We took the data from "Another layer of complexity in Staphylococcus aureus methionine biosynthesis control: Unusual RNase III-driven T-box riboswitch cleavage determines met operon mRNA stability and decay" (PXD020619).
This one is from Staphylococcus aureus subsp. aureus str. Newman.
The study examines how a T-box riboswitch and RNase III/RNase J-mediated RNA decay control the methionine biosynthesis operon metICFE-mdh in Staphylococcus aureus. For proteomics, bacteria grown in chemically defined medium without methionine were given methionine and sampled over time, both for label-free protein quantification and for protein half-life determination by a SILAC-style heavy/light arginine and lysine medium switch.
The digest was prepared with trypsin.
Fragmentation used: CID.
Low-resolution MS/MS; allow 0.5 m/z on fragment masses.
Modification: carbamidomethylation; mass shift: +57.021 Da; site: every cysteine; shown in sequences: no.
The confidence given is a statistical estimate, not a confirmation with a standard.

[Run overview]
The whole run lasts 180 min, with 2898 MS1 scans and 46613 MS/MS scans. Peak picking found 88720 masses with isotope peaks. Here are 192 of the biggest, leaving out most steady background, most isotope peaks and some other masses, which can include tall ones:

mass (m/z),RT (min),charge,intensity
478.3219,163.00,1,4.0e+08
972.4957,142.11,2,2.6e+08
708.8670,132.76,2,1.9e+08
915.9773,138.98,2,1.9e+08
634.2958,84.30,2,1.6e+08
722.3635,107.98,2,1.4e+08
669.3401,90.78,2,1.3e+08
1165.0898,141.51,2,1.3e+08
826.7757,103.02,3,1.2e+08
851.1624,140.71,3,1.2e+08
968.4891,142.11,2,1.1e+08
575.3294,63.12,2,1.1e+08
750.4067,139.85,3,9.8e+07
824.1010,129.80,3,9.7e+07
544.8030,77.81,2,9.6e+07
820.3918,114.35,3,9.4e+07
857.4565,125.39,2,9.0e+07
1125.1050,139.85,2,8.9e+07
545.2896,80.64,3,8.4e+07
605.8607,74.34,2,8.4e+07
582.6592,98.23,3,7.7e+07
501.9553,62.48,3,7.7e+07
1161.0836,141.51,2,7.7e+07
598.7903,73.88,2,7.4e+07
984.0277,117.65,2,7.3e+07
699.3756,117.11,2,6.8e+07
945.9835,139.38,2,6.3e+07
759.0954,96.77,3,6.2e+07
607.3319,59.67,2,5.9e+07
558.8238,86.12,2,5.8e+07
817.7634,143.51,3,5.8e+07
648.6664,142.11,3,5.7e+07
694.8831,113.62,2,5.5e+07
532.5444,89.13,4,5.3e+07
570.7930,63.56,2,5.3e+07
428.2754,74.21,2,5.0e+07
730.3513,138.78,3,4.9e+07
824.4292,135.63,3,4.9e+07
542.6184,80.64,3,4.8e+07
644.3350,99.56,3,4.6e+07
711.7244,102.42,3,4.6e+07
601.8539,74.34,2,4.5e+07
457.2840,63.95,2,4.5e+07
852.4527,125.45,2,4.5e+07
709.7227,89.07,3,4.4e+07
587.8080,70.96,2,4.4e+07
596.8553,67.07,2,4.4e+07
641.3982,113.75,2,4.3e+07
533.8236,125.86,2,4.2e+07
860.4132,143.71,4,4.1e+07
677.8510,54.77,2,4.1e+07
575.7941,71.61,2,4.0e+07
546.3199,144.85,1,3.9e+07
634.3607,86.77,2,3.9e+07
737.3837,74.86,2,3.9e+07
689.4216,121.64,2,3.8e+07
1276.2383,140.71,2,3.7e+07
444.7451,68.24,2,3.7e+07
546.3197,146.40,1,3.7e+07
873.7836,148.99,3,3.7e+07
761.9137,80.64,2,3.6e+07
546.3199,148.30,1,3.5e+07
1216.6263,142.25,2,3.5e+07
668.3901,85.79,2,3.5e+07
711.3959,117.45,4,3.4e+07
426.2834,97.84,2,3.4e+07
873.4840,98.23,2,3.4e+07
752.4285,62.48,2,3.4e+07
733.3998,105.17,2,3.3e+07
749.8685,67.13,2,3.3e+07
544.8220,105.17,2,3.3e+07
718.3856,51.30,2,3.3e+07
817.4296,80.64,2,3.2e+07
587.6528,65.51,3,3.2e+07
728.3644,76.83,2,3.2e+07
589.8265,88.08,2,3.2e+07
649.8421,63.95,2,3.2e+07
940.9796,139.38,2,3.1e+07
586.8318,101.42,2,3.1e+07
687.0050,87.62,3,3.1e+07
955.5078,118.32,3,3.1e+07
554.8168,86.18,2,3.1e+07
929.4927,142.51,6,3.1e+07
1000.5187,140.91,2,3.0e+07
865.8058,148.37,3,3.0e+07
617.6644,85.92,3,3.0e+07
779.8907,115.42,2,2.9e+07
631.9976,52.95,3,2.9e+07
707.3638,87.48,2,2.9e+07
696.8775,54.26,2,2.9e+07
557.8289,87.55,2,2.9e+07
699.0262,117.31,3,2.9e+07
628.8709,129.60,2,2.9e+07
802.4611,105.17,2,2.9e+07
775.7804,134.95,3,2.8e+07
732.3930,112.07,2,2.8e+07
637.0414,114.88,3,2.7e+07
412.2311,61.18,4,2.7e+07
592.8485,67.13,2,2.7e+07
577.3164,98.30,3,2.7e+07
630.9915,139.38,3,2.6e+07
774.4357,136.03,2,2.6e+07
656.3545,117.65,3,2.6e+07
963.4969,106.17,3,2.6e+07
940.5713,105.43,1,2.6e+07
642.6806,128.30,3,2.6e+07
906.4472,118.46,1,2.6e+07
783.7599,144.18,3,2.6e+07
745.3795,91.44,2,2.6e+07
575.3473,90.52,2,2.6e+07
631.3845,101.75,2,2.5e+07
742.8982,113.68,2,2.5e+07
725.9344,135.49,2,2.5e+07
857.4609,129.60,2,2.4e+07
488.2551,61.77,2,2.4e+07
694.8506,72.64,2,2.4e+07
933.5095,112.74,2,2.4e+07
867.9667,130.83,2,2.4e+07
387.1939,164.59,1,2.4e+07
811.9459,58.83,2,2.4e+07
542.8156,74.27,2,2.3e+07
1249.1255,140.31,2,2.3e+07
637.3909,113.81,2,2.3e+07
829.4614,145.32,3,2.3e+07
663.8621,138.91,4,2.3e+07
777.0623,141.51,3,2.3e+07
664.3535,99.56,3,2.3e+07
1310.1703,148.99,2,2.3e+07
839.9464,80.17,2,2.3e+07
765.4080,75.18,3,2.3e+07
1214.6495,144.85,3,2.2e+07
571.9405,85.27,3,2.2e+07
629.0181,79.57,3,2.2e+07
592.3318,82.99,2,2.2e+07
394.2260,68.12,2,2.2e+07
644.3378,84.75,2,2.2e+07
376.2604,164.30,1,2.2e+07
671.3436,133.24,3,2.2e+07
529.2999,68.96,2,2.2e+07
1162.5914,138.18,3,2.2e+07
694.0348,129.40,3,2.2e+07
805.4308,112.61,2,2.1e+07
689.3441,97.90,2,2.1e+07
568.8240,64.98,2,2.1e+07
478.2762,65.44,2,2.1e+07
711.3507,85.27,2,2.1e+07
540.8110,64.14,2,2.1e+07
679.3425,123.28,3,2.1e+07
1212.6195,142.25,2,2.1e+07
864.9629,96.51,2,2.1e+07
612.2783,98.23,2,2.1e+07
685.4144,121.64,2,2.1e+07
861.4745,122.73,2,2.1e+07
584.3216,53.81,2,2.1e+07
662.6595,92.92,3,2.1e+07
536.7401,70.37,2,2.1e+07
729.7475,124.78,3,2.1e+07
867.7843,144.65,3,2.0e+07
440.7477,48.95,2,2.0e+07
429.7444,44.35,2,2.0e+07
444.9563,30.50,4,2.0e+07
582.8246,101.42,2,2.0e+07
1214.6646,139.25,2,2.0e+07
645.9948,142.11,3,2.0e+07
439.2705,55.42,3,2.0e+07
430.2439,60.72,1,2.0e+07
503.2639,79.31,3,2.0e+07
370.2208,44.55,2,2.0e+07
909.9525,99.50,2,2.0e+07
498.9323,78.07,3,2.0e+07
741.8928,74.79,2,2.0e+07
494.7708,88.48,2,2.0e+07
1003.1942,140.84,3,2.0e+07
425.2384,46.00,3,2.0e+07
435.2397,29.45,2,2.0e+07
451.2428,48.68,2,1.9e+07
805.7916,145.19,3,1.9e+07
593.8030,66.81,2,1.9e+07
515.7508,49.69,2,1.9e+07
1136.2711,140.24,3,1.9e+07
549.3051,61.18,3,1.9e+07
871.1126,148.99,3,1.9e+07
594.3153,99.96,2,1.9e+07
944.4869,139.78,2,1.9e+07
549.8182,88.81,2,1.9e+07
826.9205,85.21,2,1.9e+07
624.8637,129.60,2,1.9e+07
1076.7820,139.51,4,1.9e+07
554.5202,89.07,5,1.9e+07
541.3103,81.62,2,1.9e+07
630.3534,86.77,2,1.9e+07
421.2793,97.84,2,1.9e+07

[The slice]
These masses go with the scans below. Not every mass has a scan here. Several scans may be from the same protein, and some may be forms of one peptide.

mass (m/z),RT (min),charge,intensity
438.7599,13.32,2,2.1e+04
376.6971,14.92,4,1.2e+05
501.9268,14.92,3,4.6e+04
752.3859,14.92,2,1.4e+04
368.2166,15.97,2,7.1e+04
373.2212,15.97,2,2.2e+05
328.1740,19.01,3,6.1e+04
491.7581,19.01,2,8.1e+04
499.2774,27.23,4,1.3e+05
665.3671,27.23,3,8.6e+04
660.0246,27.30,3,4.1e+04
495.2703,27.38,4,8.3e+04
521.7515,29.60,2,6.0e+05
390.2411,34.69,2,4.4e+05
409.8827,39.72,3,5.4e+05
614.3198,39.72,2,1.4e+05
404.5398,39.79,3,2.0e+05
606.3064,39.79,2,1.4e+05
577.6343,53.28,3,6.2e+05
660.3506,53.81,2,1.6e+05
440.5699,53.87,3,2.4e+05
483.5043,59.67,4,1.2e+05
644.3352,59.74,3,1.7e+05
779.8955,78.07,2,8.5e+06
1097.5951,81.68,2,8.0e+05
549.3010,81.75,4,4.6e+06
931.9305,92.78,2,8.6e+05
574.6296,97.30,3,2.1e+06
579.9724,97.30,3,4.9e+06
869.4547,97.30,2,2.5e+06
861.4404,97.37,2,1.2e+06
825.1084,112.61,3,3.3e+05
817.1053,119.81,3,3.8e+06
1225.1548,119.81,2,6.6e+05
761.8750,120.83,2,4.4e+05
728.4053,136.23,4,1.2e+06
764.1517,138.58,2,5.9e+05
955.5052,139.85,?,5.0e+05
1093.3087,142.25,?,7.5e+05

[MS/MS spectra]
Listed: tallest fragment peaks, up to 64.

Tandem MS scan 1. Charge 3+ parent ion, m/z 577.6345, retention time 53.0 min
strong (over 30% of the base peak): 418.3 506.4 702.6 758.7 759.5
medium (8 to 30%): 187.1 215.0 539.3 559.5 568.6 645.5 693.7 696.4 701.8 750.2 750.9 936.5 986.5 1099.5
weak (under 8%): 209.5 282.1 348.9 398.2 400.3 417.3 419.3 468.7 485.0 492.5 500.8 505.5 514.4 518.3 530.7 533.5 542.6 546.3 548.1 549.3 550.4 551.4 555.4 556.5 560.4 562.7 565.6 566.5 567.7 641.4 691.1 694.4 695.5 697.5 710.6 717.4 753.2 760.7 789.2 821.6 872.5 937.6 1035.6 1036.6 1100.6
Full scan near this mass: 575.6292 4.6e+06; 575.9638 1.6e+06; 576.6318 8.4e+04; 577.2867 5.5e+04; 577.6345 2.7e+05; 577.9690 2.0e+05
Sequence: DVLNNDK[Label:13C(6)15N(2)]EVYDPR[Label:13C(6)15N(4)]K[Label:13C(6)15N(2)]
Est. probability: 99%
Peaks accounted for:
187.1 → a2
215.0 → b2
398.2 → y6^2+
400.3 → y3-H2O
418.3 → y3
419.3 → y3 13C
506.4 → y12^3+
518.3 → b9^2+
539.3 → b5-NH3
645.5 → y10^2+
693.7 → y11-H2O^2+ or y11-NH3^2+
696.4 → y5
697.5 → y5 13C
702.6 → y11^2+
750.2 → y12-H2O^2+
758.7 → y12^2+
936.5 → b8
937.6 → b8 13C
1035.6 → b9
1036.6 → b9 13C

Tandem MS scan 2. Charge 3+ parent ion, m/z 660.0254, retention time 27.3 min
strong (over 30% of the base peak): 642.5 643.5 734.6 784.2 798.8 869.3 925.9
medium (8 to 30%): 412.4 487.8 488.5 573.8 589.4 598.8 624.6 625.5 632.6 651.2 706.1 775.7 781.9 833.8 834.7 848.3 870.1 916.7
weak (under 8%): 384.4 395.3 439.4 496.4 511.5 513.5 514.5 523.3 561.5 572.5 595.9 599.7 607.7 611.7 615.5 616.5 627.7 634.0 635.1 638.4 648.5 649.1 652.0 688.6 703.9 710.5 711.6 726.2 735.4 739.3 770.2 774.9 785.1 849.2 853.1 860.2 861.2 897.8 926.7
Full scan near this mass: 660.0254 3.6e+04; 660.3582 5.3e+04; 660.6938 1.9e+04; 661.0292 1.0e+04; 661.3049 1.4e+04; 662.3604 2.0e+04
Sequence: KIAVVGYGSQGHAHAQNLK
Est. probability: 99%
Peaks accounted for:
488.5 → y9^2+
573.8 → y5
624.6 → y12^2+
706.1 → y13^2+
734.6 → y14^2+
781.9 → y7
784.2 → y15^2+
833.8 → y16^2+
869.3 → y17^2+
916.7 → b18^2+ or y18-H2O^2+
925.9 → y18^2+

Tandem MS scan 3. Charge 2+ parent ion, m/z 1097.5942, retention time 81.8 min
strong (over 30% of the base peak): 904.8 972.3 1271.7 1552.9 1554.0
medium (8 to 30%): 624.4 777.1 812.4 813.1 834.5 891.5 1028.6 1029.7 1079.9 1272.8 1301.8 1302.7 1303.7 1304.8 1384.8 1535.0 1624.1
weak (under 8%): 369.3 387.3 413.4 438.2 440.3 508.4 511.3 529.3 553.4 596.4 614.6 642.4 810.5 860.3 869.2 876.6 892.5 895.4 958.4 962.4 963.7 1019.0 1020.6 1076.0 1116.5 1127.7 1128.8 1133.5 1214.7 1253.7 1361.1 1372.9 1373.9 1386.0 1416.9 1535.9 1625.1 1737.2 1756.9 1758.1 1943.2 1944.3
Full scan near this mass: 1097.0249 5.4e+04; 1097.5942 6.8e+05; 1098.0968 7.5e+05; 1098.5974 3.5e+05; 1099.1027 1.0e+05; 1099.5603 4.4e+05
Sequence: TGIDALAPALGSVHGPYK[Label:13C(6)15N(2)]GEPK[Label:13C(6)15N(2)]
Est. probability: 99%
Peaks accounted for:
369.3 → b4-H2O
387.3 → b4
438.2 → y4
440.3 → b5-H2O
553.4 → b6-H2O
624.4 → b7-H2O
642.4 → b7
777.1 → y15^2+
810.5 → b9
812.4 → y16^2+
834.5 → y7
869.2 → y17^2+
891.5 → y8
892.5 → y8 13C
904.8 → y18^2+
972.3 → b20^2+
1020.6 → b21^2+
1028.6 → y9
1127.7 → y10
1128.8 → y10 13C
1214.7 → y11
1253.7 → y12-H2O
1271.7 → y12
1272.8 → y12 13C
1303.7 → b14
1304.8 → b14 13C
1384.8 → y13
1552.9 → y15
1554.0 → y15 13C
1624.1 → y16
1625.1 → y16 13C
1756.9 → b18
1943.2 → b20
1944.3 → b20 13C

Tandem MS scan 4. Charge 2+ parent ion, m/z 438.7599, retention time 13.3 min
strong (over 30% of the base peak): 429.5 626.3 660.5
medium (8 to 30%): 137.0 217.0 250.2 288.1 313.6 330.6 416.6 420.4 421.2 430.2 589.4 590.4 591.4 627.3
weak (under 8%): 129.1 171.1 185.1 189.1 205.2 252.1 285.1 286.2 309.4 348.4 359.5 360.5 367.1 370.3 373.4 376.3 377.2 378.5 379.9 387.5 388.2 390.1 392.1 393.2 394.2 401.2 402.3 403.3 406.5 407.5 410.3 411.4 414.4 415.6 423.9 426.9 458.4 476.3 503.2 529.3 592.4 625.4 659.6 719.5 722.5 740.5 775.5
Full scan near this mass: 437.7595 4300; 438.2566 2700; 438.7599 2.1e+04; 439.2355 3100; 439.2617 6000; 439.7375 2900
Sequence: TDALQGK[Label:13C(6)15N(2)]K[Label:13C(6)15N(2)]
Est. probability: 99%
Peaks accounted for:
137.0 → y1-H2O
189.1 → a2
217.0 → b2
288.1 → b3
330.6 → y6^2+
348.4 → y3
401.2 → b4
429.5 → precursor-H2O^2+
476.3 → y4
529.3 → b5
589.4 → y5
660.5 → y6
722.5 → b7
775.5 → y7

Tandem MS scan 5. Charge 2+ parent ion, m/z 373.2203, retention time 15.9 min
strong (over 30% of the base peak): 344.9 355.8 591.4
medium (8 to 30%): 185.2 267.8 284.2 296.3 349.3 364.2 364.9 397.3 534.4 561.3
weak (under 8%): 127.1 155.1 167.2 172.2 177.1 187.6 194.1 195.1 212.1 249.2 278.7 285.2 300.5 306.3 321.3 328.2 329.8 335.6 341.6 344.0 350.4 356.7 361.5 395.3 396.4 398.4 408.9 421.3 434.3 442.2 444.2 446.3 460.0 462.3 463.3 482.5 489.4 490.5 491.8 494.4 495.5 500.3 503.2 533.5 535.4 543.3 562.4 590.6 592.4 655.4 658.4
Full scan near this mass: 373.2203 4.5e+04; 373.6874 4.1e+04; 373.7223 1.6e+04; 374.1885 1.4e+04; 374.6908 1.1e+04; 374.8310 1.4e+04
Sequence: GPGHLVR[Label:13C(6)15N(4)]
Est. probability: 99%
Peaks accounted for:
127.1 → a2
155.1 → b2
185.2 → y1
212.1 → b3
267.8 → y4^2+
284.2 → y2
296.3 → y5^2+
344.9 → y6^2+
349.3 → b4
350.4 → b4 13C
364.2 → precursor-H2O^2+
397.3 → y3
398.4 → y3 13C
434.3 → a5
462.3 → b5
463.3 → b5 13C
534.4 → y4
535.4 → y4 13C
561.3 → b6
562.4 → b6 13C
591.4 → y5
592.4 → y5 13C

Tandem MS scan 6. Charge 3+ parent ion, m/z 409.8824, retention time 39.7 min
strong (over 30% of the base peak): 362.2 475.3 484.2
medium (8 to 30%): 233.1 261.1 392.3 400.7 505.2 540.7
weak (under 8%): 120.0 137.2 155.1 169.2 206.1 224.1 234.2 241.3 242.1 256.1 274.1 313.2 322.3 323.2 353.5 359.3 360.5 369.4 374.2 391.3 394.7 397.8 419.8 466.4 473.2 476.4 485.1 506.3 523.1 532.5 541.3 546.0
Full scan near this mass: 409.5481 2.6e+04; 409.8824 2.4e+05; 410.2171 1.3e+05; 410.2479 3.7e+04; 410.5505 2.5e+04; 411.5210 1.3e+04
Sequence: FIEDNK[Label:13C(6)15N(2)]NGFK[Label:13C(6)15N(2)]
Est. probability: 99%
Peaks accounted for:
137.2 → y1-H2O
233.1 → a2
261.1 → b2
362.2 → a3 or y6^2+
419.8 → y7^2+
473.2 → y4
475.3 → y8-H2O^2+
484.2 → y8^2+
505.2 → b4
506.3 → b4 13C
540.7 → y9^2+

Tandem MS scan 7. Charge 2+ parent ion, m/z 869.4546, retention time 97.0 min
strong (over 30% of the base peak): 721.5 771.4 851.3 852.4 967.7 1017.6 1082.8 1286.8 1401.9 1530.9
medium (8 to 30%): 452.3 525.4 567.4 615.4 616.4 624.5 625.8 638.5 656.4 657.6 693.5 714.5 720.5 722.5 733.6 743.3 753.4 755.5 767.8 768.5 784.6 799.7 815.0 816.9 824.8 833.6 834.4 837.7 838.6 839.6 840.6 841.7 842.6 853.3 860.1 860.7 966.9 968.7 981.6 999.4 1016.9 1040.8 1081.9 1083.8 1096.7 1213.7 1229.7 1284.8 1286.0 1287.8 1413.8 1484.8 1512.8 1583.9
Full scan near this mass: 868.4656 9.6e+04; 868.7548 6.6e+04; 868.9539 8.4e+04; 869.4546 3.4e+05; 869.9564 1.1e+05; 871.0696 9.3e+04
Sequence: AK[Label:13C(6)15N(2)]EDGFDVFPVAEAVK[Label:13C(6)15N(2)]
Est. probability: 99%
Peaks accounted for:
452.3 → b4
525.4 → y5
615.4 → y11^2+
624.5 → y6
656.4 → b6
657.6 → b6 13C
721.5 → y7
722.5 → y7 13C
753.4 → b7-H2O
771.4 → b7
860.7 → precursor-H2O^2+
967.7 → y9
968.7 → y9 13C
1017.6 → b9
1082.8 → y10
1083.8 → y10 13C
1213.7 → b11
1229.7 → y11
1284.8 → b12
1286.8 → y12
1287.8 → y12 13C
1401.9 → y13
1413.8 → b13
1484.8 → b14
1512.8 → y14-H2O
1530.9 → y14
1583.9 → b15

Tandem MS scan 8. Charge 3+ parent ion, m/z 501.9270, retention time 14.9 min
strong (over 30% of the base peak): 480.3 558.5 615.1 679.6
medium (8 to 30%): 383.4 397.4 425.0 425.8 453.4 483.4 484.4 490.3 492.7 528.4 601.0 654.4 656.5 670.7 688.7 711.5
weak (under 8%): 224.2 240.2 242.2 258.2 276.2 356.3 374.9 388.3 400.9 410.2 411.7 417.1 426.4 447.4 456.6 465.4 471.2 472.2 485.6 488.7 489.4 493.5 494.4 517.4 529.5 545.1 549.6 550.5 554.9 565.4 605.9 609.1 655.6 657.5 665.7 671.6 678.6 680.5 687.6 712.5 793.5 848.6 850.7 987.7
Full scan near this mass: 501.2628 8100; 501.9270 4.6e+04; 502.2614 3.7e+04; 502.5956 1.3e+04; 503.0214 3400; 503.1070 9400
Sequence: LREEQHGHQIEK
Est. probability: 99%
Peaks accounted for:
276.2 → y2
356.3 → y6^2+
397.4 → b6^2+
425.0 → y7^2+
453.4 → b11^3+
517.4 → y4
528.4 → b4
529.5 → b4 13C
558.5 → b9^2+
615.1 → b10^2+
654.4 → y5
655.6 → y5 13C
656.5 → b5
657.5 → b5 13C
679.6 → b11^2+
711.5 → y6
712.5 → y6 13C
793.5 → b6
848.6 → y7
850.7 → b7
987.7 → b8

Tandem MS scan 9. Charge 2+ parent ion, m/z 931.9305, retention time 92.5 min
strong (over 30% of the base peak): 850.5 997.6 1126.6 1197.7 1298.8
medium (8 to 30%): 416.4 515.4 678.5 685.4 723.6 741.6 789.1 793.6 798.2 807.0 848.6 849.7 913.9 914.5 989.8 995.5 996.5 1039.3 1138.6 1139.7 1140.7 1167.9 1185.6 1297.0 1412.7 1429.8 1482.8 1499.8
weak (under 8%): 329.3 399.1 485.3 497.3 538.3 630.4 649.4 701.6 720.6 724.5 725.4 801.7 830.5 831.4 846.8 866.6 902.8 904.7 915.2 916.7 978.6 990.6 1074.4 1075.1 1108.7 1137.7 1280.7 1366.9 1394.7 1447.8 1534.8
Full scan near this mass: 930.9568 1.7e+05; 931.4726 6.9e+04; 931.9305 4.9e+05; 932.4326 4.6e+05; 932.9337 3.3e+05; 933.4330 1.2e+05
Sequence: YSISNTAEFGDYVSGPR
Est. probability: 99%
Peaks accounted for:
329.3 → y3
416.4 → y4
497.3 → y5-H2O
515.4 → y5
649.4 → b6-NH3
678.5 → y6
720.6 → b7-NH3
741.6 → y14-H2O^2+
793.6 → y7
798.2 → y15-H2O^2+
807.0 → y15^2+
850.5 → y8
866.6 → b8
995.5 → b9-H2O
997.6 → y9
1108.7 → y10-H2O
1126.6 → y10
1185.6 → b11
1197.7 → y11
1280.7 → y12-H2O
1298.8 → y12
1394.7 → y13-H2O
1412.7 → y13
1429.8 → b13-H2O
1447.8 → b13
1482.8 → y14-NH3
1499.8 → y14
1534.8 → b14

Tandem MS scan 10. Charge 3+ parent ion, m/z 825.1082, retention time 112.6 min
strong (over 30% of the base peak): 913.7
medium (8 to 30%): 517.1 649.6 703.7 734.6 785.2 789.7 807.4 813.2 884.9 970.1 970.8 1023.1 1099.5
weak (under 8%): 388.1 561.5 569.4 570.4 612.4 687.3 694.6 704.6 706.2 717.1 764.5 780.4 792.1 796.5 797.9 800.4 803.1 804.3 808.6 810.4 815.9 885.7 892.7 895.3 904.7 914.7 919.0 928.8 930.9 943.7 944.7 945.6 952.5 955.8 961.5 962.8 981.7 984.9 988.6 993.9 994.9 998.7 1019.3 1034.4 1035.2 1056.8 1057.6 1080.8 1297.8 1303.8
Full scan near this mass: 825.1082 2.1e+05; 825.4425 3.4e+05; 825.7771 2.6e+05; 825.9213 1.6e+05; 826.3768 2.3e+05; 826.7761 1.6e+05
Sequence: EM[Oxidation]EEIGLSTGLPLVLHGGTGIPTK[Label:13C(6)15N(2)]
Est. probability: 90%
Peaks accounted for:
388.1 → b3-H2O
517.1 → b4-H2O
649.6 → y13^2+
687.3 → b6-H2O
706.2 → y14^2+
734.6 → y15^2+ or b14-H2O^2+
785.2 → y16^2+
884.9 → y18^2+
913.7 → y19^2+
970.1 → y20^2+
988.6 → y10
1099.5 → y22^2+
1297.8 → y13

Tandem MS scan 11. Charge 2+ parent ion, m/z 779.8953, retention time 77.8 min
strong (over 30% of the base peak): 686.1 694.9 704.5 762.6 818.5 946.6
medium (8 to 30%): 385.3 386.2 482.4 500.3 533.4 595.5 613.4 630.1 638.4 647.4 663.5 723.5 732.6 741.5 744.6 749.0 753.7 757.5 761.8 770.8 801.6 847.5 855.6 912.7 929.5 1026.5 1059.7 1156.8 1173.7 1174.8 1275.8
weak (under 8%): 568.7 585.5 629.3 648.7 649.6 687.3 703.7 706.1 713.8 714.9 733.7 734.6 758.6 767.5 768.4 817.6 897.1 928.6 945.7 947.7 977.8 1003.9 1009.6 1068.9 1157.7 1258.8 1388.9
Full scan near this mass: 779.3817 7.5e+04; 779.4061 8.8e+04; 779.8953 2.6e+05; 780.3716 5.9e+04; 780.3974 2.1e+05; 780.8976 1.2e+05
Sequence: AVLTDIQNGNFSNR[Label:13C(6)15N(4)]
Est. probability: 99%
Peaks accounted for:
385.3 → b4
386.2 → y3
482.4 → b5-H2O
500.3 → b5
533.4 → y4
585.5 → a6
595.5 → b6-H2O
613.4 → b6
638.4 → y11^2+
647.4 → y5
686.1 → y12-H2O^2+
694.9 → y12^2+
704.5 → y6
723.5 → b7-H2O
741.5 → b7
744.6 → y13^2+
818.5 → y7
855.6 → b8
912.7 → b9
928.6 → y8-H2O
929.5 → y8-NH3
946.6 → y8
947.7 → y8 13C
1009.6 → b10-NH3
1026.5 → b10
1059.7 → y9
1173.7 → b11
1174.8 → y10
1258.8 → y11-NH3
1275.8 → y11
1388.9 → y12

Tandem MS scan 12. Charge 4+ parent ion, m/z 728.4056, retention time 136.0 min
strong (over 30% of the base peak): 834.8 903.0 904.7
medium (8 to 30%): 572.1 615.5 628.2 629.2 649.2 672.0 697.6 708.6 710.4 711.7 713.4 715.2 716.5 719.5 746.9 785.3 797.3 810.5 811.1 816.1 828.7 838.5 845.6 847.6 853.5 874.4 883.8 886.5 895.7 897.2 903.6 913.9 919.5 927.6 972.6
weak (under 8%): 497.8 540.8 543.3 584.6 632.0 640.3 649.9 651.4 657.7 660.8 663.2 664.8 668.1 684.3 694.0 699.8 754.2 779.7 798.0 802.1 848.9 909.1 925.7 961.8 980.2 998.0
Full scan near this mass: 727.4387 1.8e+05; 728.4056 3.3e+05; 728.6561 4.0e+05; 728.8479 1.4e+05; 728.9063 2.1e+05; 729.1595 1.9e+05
Sequence: no peptide assigned

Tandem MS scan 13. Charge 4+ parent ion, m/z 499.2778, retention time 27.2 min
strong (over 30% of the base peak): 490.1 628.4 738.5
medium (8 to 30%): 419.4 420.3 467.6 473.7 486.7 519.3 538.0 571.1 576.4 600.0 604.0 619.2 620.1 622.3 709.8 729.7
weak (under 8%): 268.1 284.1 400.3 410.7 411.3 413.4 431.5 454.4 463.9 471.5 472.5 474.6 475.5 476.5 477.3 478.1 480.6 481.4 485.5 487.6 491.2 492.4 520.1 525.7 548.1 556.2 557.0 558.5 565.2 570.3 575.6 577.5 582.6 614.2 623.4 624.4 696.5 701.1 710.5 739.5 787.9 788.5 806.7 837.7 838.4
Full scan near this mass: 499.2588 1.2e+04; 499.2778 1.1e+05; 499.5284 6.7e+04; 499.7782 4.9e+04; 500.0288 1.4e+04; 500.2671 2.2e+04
Sequence: K[Label:13C(6)15N(2)]IAVVGYGSQGHAHAQNLK[Label:13C(6)15N(2)]
Est. probability: 99%
Peaks accounted for:
419.4 → y12^3+
473.7 → y13^3+
519.3 → b5
520.1 → b5 13C
576.4 → b6
577.5 → b6 13C
600.0 → y11^2+
628.4 → y12^2+
709.8 → y13^2+
738.5 → y14^2+

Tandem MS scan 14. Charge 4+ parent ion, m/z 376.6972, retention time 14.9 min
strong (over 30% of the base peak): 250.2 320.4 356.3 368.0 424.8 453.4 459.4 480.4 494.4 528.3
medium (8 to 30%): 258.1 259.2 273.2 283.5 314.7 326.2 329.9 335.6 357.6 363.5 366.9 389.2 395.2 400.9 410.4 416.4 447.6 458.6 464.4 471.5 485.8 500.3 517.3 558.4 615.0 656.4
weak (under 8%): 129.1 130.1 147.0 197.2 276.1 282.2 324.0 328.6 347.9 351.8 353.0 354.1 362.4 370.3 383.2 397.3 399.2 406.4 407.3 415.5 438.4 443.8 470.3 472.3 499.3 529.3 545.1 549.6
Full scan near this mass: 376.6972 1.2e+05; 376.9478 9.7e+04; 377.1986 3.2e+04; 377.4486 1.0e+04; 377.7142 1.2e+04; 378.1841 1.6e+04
The same neutral mass as scan 8, at another charge and at about the same time. Recurring here: scan 8's b6^2+, b9^2+, b10^2+, b11^3+, y2, y4, y6^2+ and y7^2+.
Sequence: LREEQHGHQIEK
Est. probability: 99%
Peaks accounted for:
129.1 → y1-H2O
147.0 → y1
258.1 → y2-H2O
276.1 → y2
356.3 → y6^2+
389.2 → y3
397.3 → b6^2+
399.2 → b3
424.8 → y7^2+
453.4 → b11^3+
464.4 → y11^3+
494.4 → b8^2+
499.3 → y4-H2O
500.3 → y4-NH3 or a4
517.3 → y4
528.3 → b4
529.3 → b4 13C
558.4 → b9^2+
615.0 → b10^2+
656.4 → b5

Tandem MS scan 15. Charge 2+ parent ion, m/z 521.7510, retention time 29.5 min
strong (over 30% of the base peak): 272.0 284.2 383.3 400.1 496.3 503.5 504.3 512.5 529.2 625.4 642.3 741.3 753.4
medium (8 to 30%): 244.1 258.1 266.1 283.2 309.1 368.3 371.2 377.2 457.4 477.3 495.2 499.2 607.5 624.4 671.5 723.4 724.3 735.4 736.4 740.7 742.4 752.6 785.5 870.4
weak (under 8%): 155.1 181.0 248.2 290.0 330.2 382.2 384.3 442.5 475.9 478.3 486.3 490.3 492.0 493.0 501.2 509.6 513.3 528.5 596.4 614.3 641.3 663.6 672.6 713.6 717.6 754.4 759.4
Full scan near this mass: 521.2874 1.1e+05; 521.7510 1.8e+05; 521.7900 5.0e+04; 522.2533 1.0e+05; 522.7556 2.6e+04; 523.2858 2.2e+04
Sequence: ECQELVEK[Label:13C(6)15N(2)]
Est. probability: 99%
Peaks accounted for:
155.1 → y1
266.1 → y2-H2O
272.0 → b2-H2O
284.2 → y2
290.0 → b2
377.2 → y6^2+
383.3 → y3
384.3 → y3 13C
400.1 → b3-H2O
457.4 → y7^2+
496.3 → y4
512.5 → precursor-H2O^2+
529.2 → b4-H2O
625.4 → y5
642.3 → b5-H2O
735.4 → y6-H2O
736.4 → y6-NH3
741.3 → b6-H2O
742.4 → b6-H2O 13C
753.4 → y6
754.4 → y6 13C
759.4 → b6
870.4 → b7-H2O

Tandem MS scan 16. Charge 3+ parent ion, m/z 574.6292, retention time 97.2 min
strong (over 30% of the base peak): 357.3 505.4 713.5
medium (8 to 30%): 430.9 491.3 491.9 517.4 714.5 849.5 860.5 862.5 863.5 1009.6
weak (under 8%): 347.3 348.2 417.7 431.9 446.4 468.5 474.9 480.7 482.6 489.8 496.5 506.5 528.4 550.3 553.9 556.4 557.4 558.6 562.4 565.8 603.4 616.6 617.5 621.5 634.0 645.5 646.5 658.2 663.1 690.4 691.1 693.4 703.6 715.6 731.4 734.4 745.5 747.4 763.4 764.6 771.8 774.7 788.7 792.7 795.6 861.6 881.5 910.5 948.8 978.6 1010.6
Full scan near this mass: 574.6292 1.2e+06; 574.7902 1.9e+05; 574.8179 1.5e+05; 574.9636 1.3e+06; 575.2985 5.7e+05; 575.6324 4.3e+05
Sequence: AKEDGFDVFPVAEAVK
Est. probability: 99%
Peaks accounted for:
357.3 → y7^2+
430.9 → y8^2+
446.4 → y4
505.4 → b9^2+
517.4 → y5
553.9 → b10^2+
616.6 → y6
703.6 → b13^2+
713.5 → y7
714.5 → y7 13C
763.4 → b7
764.6 → b7 13C
860.5 → y8
861.6 → y8 13C
862.5 → b8
863.5 → b8 13C
1009.6 → b9
1010.6 → b9 13C

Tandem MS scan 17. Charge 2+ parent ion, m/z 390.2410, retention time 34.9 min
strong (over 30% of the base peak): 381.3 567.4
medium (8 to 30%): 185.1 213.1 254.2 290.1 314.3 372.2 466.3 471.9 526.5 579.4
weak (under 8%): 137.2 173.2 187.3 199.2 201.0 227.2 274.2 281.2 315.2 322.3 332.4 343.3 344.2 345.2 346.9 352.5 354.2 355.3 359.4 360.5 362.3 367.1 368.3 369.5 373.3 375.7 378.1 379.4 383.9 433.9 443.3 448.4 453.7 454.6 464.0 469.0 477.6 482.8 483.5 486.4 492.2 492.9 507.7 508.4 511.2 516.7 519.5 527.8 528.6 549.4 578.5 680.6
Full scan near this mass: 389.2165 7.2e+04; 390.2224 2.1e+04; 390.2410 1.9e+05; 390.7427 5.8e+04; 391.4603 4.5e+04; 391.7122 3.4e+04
Sequence: VITPDVK[Label:13C(6)15N(2)]
Est. probability: 98%
Peaks accounted for:
137.2 → y1-H2O
185.1 → a2
213.1 → b2
254.2 → y2
314.3 → b3
381.3 → precursor-H2O^2+
466.3 → y4
508.4 → b5-H2O
526.5 → b5
549.4 → y5-H2O
567.4 → y5
680.6 → y6

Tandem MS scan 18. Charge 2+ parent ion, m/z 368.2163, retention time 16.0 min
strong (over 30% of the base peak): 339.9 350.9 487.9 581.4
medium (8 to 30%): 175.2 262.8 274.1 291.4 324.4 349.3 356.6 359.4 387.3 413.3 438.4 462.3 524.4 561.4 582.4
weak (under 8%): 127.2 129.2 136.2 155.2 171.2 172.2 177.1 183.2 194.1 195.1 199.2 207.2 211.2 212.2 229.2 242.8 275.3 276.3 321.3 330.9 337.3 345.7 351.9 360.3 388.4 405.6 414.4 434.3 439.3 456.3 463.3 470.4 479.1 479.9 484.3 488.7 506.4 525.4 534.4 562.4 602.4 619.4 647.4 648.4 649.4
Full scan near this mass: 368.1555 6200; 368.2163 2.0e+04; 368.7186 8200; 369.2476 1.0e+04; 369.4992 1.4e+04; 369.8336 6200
Relative to scan 5, the neutral mass is about 10.01 Da lighter. The peaks in common include scan 5's b2, b3, b4, b5 and b6. Moved by the same mass, divided by the ion's charge: scan 5's y1 to 175.2, y2 to 274.1, y3 to 387.3, y4 to 524.4, y4^2+ to 262.8.
Sequence: GPGHLVR
Est. probability: 99%
Peaks accounted for:
127.2 → a2
155.2 → b2
175.2 → y1
212.2 → b3
262.8 → y4^2+
274.1 → y2
291.4 → y5^2+
321.3 → a4
339.9 → y6^2+
349.3 → b4
359.4 → precursor-H2O^2+
387.3 → y3
388.4 → y3 13C
462.3 → b5
463.3 → b5 13C
506.4 → y4-H2O
524.4 → y4
525.4 → y4 13C
561.4 → b6
562.4 → b6 13C
581.4 → y5
582.4 → y5 13C

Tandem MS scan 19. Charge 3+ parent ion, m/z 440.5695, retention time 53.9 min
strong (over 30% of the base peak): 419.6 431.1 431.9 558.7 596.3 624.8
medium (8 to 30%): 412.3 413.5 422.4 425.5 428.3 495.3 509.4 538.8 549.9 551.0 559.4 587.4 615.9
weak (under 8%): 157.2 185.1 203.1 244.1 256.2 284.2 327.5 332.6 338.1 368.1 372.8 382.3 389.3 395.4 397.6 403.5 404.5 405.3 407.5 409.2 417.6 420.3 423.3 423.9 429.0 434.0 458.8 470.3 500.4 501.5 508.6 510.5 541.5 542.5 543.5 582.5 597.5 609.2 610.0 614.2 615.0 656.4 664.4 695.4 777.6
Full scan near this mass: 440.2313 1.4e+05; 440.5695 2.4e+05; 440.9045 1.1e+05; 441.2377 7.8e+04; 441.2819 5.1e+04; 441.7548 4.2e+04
Sequence: AGDSVILIDNHR[Label:13C(6)15N(4)]
Est. probability: 99%
Peaks accounted for:
185.1 → y1
244.1 → b3
412.3 → b5-H2O
495.3 → y8^2+
538.8 → y9^2+
559.4 → b11-H2O^2+
587.4 → y10-H2O^2+
596.3 → y10^2+
615.9 → y11-H2O^2+
624.8 → y11^2+
656.4 → b7
664.4 → y5

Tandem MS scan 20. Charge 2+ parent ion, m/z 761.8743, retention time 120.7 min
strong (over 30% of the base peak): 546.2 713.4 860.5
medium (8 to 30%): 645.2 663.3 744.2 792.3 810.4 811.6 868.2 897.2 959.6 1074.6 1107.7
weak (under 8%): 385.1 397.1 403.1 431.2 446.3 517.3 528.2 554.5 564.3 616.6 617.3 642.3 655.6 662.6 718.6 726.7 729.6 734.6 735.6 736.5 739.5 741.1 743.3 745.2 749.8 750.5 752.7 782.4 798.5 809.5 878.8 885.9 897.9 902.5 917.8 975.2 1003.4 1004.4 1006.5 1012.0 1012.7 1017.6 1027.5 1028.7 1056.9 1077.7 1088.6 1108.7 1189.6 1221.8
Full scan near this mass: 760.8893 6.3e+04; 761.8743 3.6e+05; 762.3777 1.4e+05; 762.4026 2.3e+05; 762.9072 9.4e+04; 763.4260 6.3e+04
Relative to scan 16, this peptide measures about 199.13 Da lighter. Shared peaks include that scan's y4, y5, y7 and y8. Shifted by that mass: that scan's b7 to 564.3 (b5 here), b8 to 663.3 (b6 here), b9 to 810.4 (b7 here).
Sequence: EDGFDVFPVAEAVK
Est. probability: 99%
Peaks accounted for:
446.3 → y4
517.3 → y5
546.2 → b5-H2O
564.3 → b5
645.2 → b6-H2O
663.3 → b6
713.4 → y7
782.4 → a7
792.3 → b7-H2O
810.4 → b7
860.5 → y8
959.6 → y9
1006.5 → b9
1074.6 → y10

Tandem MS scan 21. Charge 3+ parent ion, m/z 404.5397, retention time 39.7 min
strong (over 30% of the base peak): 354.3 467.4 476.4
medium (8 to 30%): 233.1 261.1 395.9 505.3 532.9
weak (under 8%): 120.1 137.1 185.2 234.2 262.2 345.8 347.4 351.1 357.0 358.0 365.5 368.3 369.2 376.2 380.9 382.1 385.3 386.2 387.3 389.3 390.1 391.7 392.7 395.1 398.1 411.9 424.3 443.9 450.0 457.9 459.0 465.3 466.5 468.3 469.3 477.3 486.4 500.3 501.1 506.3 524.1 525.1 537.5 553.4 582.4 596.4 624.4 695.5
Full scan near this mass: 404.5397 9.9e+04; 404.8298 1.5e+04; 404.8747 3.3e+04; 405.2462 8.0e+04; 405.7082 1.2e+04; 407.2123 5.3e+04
Compared with scan 6, this peptide measures about 16.03 Da lighter. Shared peaks include that scan's b2 and b4. Shifted by that mass, divided by the ion's charge: scan 6's y8^2+ to 476.4, y9^2+ to 532.9.
Sequence: FIEDNKNGFK
Est. probability: 98%
Peaks accounted for:
233.1 → a2 or y4^2+
261.1 → b2
354.3 → y6^2+
465.3 → y4
466.5 → y4 13C
467.4 → y8-H2O^2+
476.4 → y8^2+
505.3 → b4
506.3 → b4 13C
532.9 → y9^2+

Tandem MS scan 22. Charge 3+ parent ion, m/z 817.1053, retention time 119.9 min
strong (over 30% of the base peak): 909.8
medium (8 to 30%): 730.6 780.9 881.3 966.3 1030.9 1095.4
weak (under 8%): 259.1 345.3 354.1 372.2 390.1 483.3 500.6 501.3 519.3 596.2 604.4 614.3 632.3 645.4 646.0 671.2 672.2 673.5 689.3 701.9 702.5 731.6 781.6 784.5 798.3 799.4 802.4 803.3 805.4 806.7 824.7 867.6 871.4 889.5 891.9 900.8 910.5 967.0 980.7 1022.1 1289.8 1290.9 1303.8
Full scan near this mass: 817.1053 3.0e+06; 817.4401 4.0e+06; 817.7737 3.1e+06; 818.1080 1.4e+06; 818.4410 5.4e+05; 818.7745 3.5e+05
Sequence: EMEEIGLSTGLPLVLHGGTGIPTK
Est. probability: 99%
Peaks accounted for:
501.3 → b4-H2O
614.3 → b5-H2O
632.3 → b5
645.4 → y13^2+
671.2 → b6-H2O
672.2 → b6-H2O 13C
701.9 → y14^2+
780.9 → y16^2+
784.5 → b7-H2O
802.4 → b7
803.3 → b7 13C
824.7 → y17^2+
881.3 → y18^2+
900.8 → y19-H2O^2+
909.8 → y19^2+
966.3 → y20^2+
1030.9 → y21^2+
1095.4 → y22^2+
1289.8 → y13
1290.9 → y13 13C

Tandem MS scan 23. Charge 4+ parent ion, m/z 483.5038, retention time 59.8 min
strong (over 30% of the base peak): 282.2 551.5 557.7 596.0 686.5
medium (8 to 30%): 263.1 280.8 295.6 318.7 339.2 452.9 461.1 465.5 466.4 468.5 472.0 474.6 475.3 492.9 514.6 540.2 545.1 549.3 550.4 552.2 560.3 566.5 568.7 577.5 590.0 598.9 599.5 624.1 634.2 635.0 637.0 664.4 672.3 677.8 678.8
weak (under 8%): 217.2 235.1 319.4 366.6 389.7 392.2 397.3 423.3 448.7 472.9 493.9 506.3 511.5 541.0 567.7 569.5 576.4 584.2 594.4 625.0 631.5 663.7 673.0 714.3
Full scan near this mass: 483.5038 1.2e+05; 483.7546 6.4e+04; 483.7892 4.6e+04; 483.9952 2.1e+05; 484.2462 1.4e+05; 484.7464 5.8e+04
Sequence: AVR[Label:13C(6)15N(4)]DVLNNDK[Label:13C(6)15N(2)]EVYDPR[Label:13C(6)15N(4)]
Est. probability: 98%
Peaks accounted for:
280.8 → y4^2+
282.2 → y2
397.3 → y3
551.5 → b5
560.3 → y4
577.5 → y9^2+
634.2 → y10^2+
637.0 → b11^2+
664.4 → b6
686.5 → b12^2+

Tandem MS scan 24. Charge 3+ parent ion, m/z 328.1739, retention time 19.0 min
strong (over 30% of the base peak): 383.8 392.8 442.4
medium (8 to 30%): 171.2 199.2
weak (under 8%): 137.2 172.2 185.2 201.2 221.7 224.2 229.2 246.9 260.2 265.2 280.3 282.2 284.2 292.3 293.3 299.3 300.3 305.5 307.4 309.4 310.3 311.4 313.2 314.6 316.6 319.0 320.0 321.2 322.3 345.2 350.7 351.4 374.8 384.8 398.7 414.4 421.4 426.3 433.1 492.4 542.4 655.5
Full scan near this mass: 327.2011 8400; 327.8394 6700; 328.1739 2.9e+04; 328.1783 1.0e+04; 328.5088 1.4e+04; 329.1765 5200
Sequence: VVEYAHEK[Label:13C(6)15N(2)]
Est. probability: 99%
Peaks accounted for:
171.2 → a2
199.2 → b2
284.2 → y2
310.3 → b3-H2O
383.8 → y6-H2O^2+
392.8 → y6^2+
442.4 → y7^2+
492.4 → y4
655.5 → y5

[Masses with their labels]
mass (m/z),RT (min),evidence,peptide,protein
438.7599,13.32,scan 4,TDALQGK[Label:13C(6)15N(2)]K[Label:13C(6)15N(2)],ilvC
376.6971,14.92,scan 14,LREEQHGHQIEK,ilvC
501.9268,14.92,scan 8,LREEQHGHQIEK,ilvC
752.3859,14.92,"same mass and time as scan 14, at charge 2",LREEQHGHQIEK,ilvC
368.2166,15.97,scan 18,GPGHLVR,ilvC
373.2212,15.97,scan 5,GPGHLVR[Label:13C(6)15N(4)],ilvC
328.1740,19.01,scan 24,VVEYAHEK[Label:13C(6)15N(2)],fba
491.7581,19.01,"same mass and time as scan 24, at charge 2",VVEYAHEK[Label:13C(6)15N(2)],fba
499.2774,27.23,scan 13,K[Label:13C(6)15N(2)]IAVVGYGSQGHAHAQNLK[Label:13C(6)15N(2)],ilvC
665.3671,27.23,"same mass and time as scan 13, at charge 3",K[Label:13C(6)15N(2)]IAVVGYGSQGHAHAQNLK[Label:13C(6)15N(2)],ilvC
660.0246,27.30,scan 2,KIAVVGYGSQGHAHAQNLK,ilvC
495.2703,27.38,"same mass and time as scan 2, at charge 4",KIAVVGYGSQGHAHAQNLK,ilvC
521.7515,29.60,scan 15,ECQELVEK[Label:13C(6)15N(2)],fba
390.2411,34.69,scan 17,VITPDVK[Label:13C(6)15N(2)],ilvC
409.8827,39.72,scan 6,FIEDNK[Label:13C(6)15N(2)]NGFK[Label:13C(6)15N(2)],ilvC
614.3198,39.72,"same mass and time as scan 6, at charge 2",FIEDNK[Label:13C(6)15N(2)]NGFK[Label:13C(6)15N(2)],ilvC
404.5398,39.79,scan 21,FIEDNKNGFK,ilvC
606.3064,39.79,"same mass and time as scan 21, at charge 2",FIEDNKNGFK,ilvC
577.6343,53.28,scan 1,DVLNNDK[Label:13C(6)15N(2)]EVYDPR[Label:13C(6)15N(4)]K[Label:13C(6)15N(2)],fba
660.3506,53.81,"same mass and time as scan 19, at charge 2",AGDSVILIDNHR[Label:13C(6)15N(4)],alr (or a close relative)
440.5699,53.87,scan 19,AGDSVILIDNHR[Label:13C(6)15N(4)],alr (or a close relative)
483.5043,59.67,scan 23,AVR[Label:13C(6)15N(4)]DVLNNDK[Label:13C(6)15N(2)]EVYDPR[Label:13C(6)15N(4)],fba
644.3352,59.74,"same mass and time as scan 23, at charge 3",AVR[Label:13C(6)15N(4)]DVLNNDK[Label:13C(6)15N(2)]EVYDPR[Label:13C(6)15N(4)],fba
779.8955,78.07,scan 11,AVLTDIQNGNFSNR[Label:13C(6)15N(4)],ilvC
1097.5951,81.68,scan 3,TGIDALAPALGSVHGPYK[Label:13C(6)15N(2)]GEPK[Label:13C(6)15N(2)],fba
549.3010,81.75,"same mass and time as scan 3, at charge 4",TGIDALAPALGSVHGPYK[Label:13C(6)15N(2)]GEPK[Label:13C(6)15N(2)],fba
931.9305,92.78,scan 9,YSISNTAEFGDYVSGPR,ilvC
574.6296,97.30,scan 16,AKEDGFDVFPVAEAVK,ilvC
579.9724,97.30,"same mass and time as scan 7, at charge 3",AK[Label:13C(6)15N(2)]EDGFDVFPVAEAVK[Label:13C(6)15N(2)],ilvC
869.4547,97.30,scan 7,AK[Label:13C(6)15N(2)]EDGFDVFPVAEAVK[Label:13C(6)15N(2)],ilvC
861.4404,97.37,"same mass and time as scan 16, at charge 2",AKEDGFDVFPVAEAVK,ilvC
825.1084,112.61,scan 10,EM[Oxidation]EEIGLSTGLPLVLHGGTGIPTK[Label:13C(6)15N(2)],fba
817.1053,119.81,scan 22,EMEEIGLSTGLPLVLHGGTGIPTK,fba
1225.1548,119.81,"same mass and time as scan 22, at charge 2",EMEEIGLSTGLPLVLHGGTGIPTK,fba
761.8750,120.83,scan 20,EDGFDVFPVAEAVK,ilvC
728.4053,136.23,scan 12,unlabelled,-
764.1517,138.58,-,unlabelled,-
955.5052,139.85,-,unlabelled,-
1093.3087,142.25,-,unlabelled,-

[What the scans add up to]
- Scans 1, 3, 10, 15, 22, 23 and 24: 6 peptides of Fructose-bisphosphate aldolase (fba, P67477). These scans cover residues 123-130, 160-189, 194-217 and 243-259 of its 286 residues.
- Scans 2, 4, 5, 6, 7, 8, 9, 11, 13, 14, 16, 17, 18, 20 and 21: 10 peptides of Ketol-acid reductoisomerase (NADP(+)) (ilvC, A6QIQ2). These scans cover residues 12-37, 56-71, 131-137, 248-271, 276-299 and 304-315 of its 334 residues.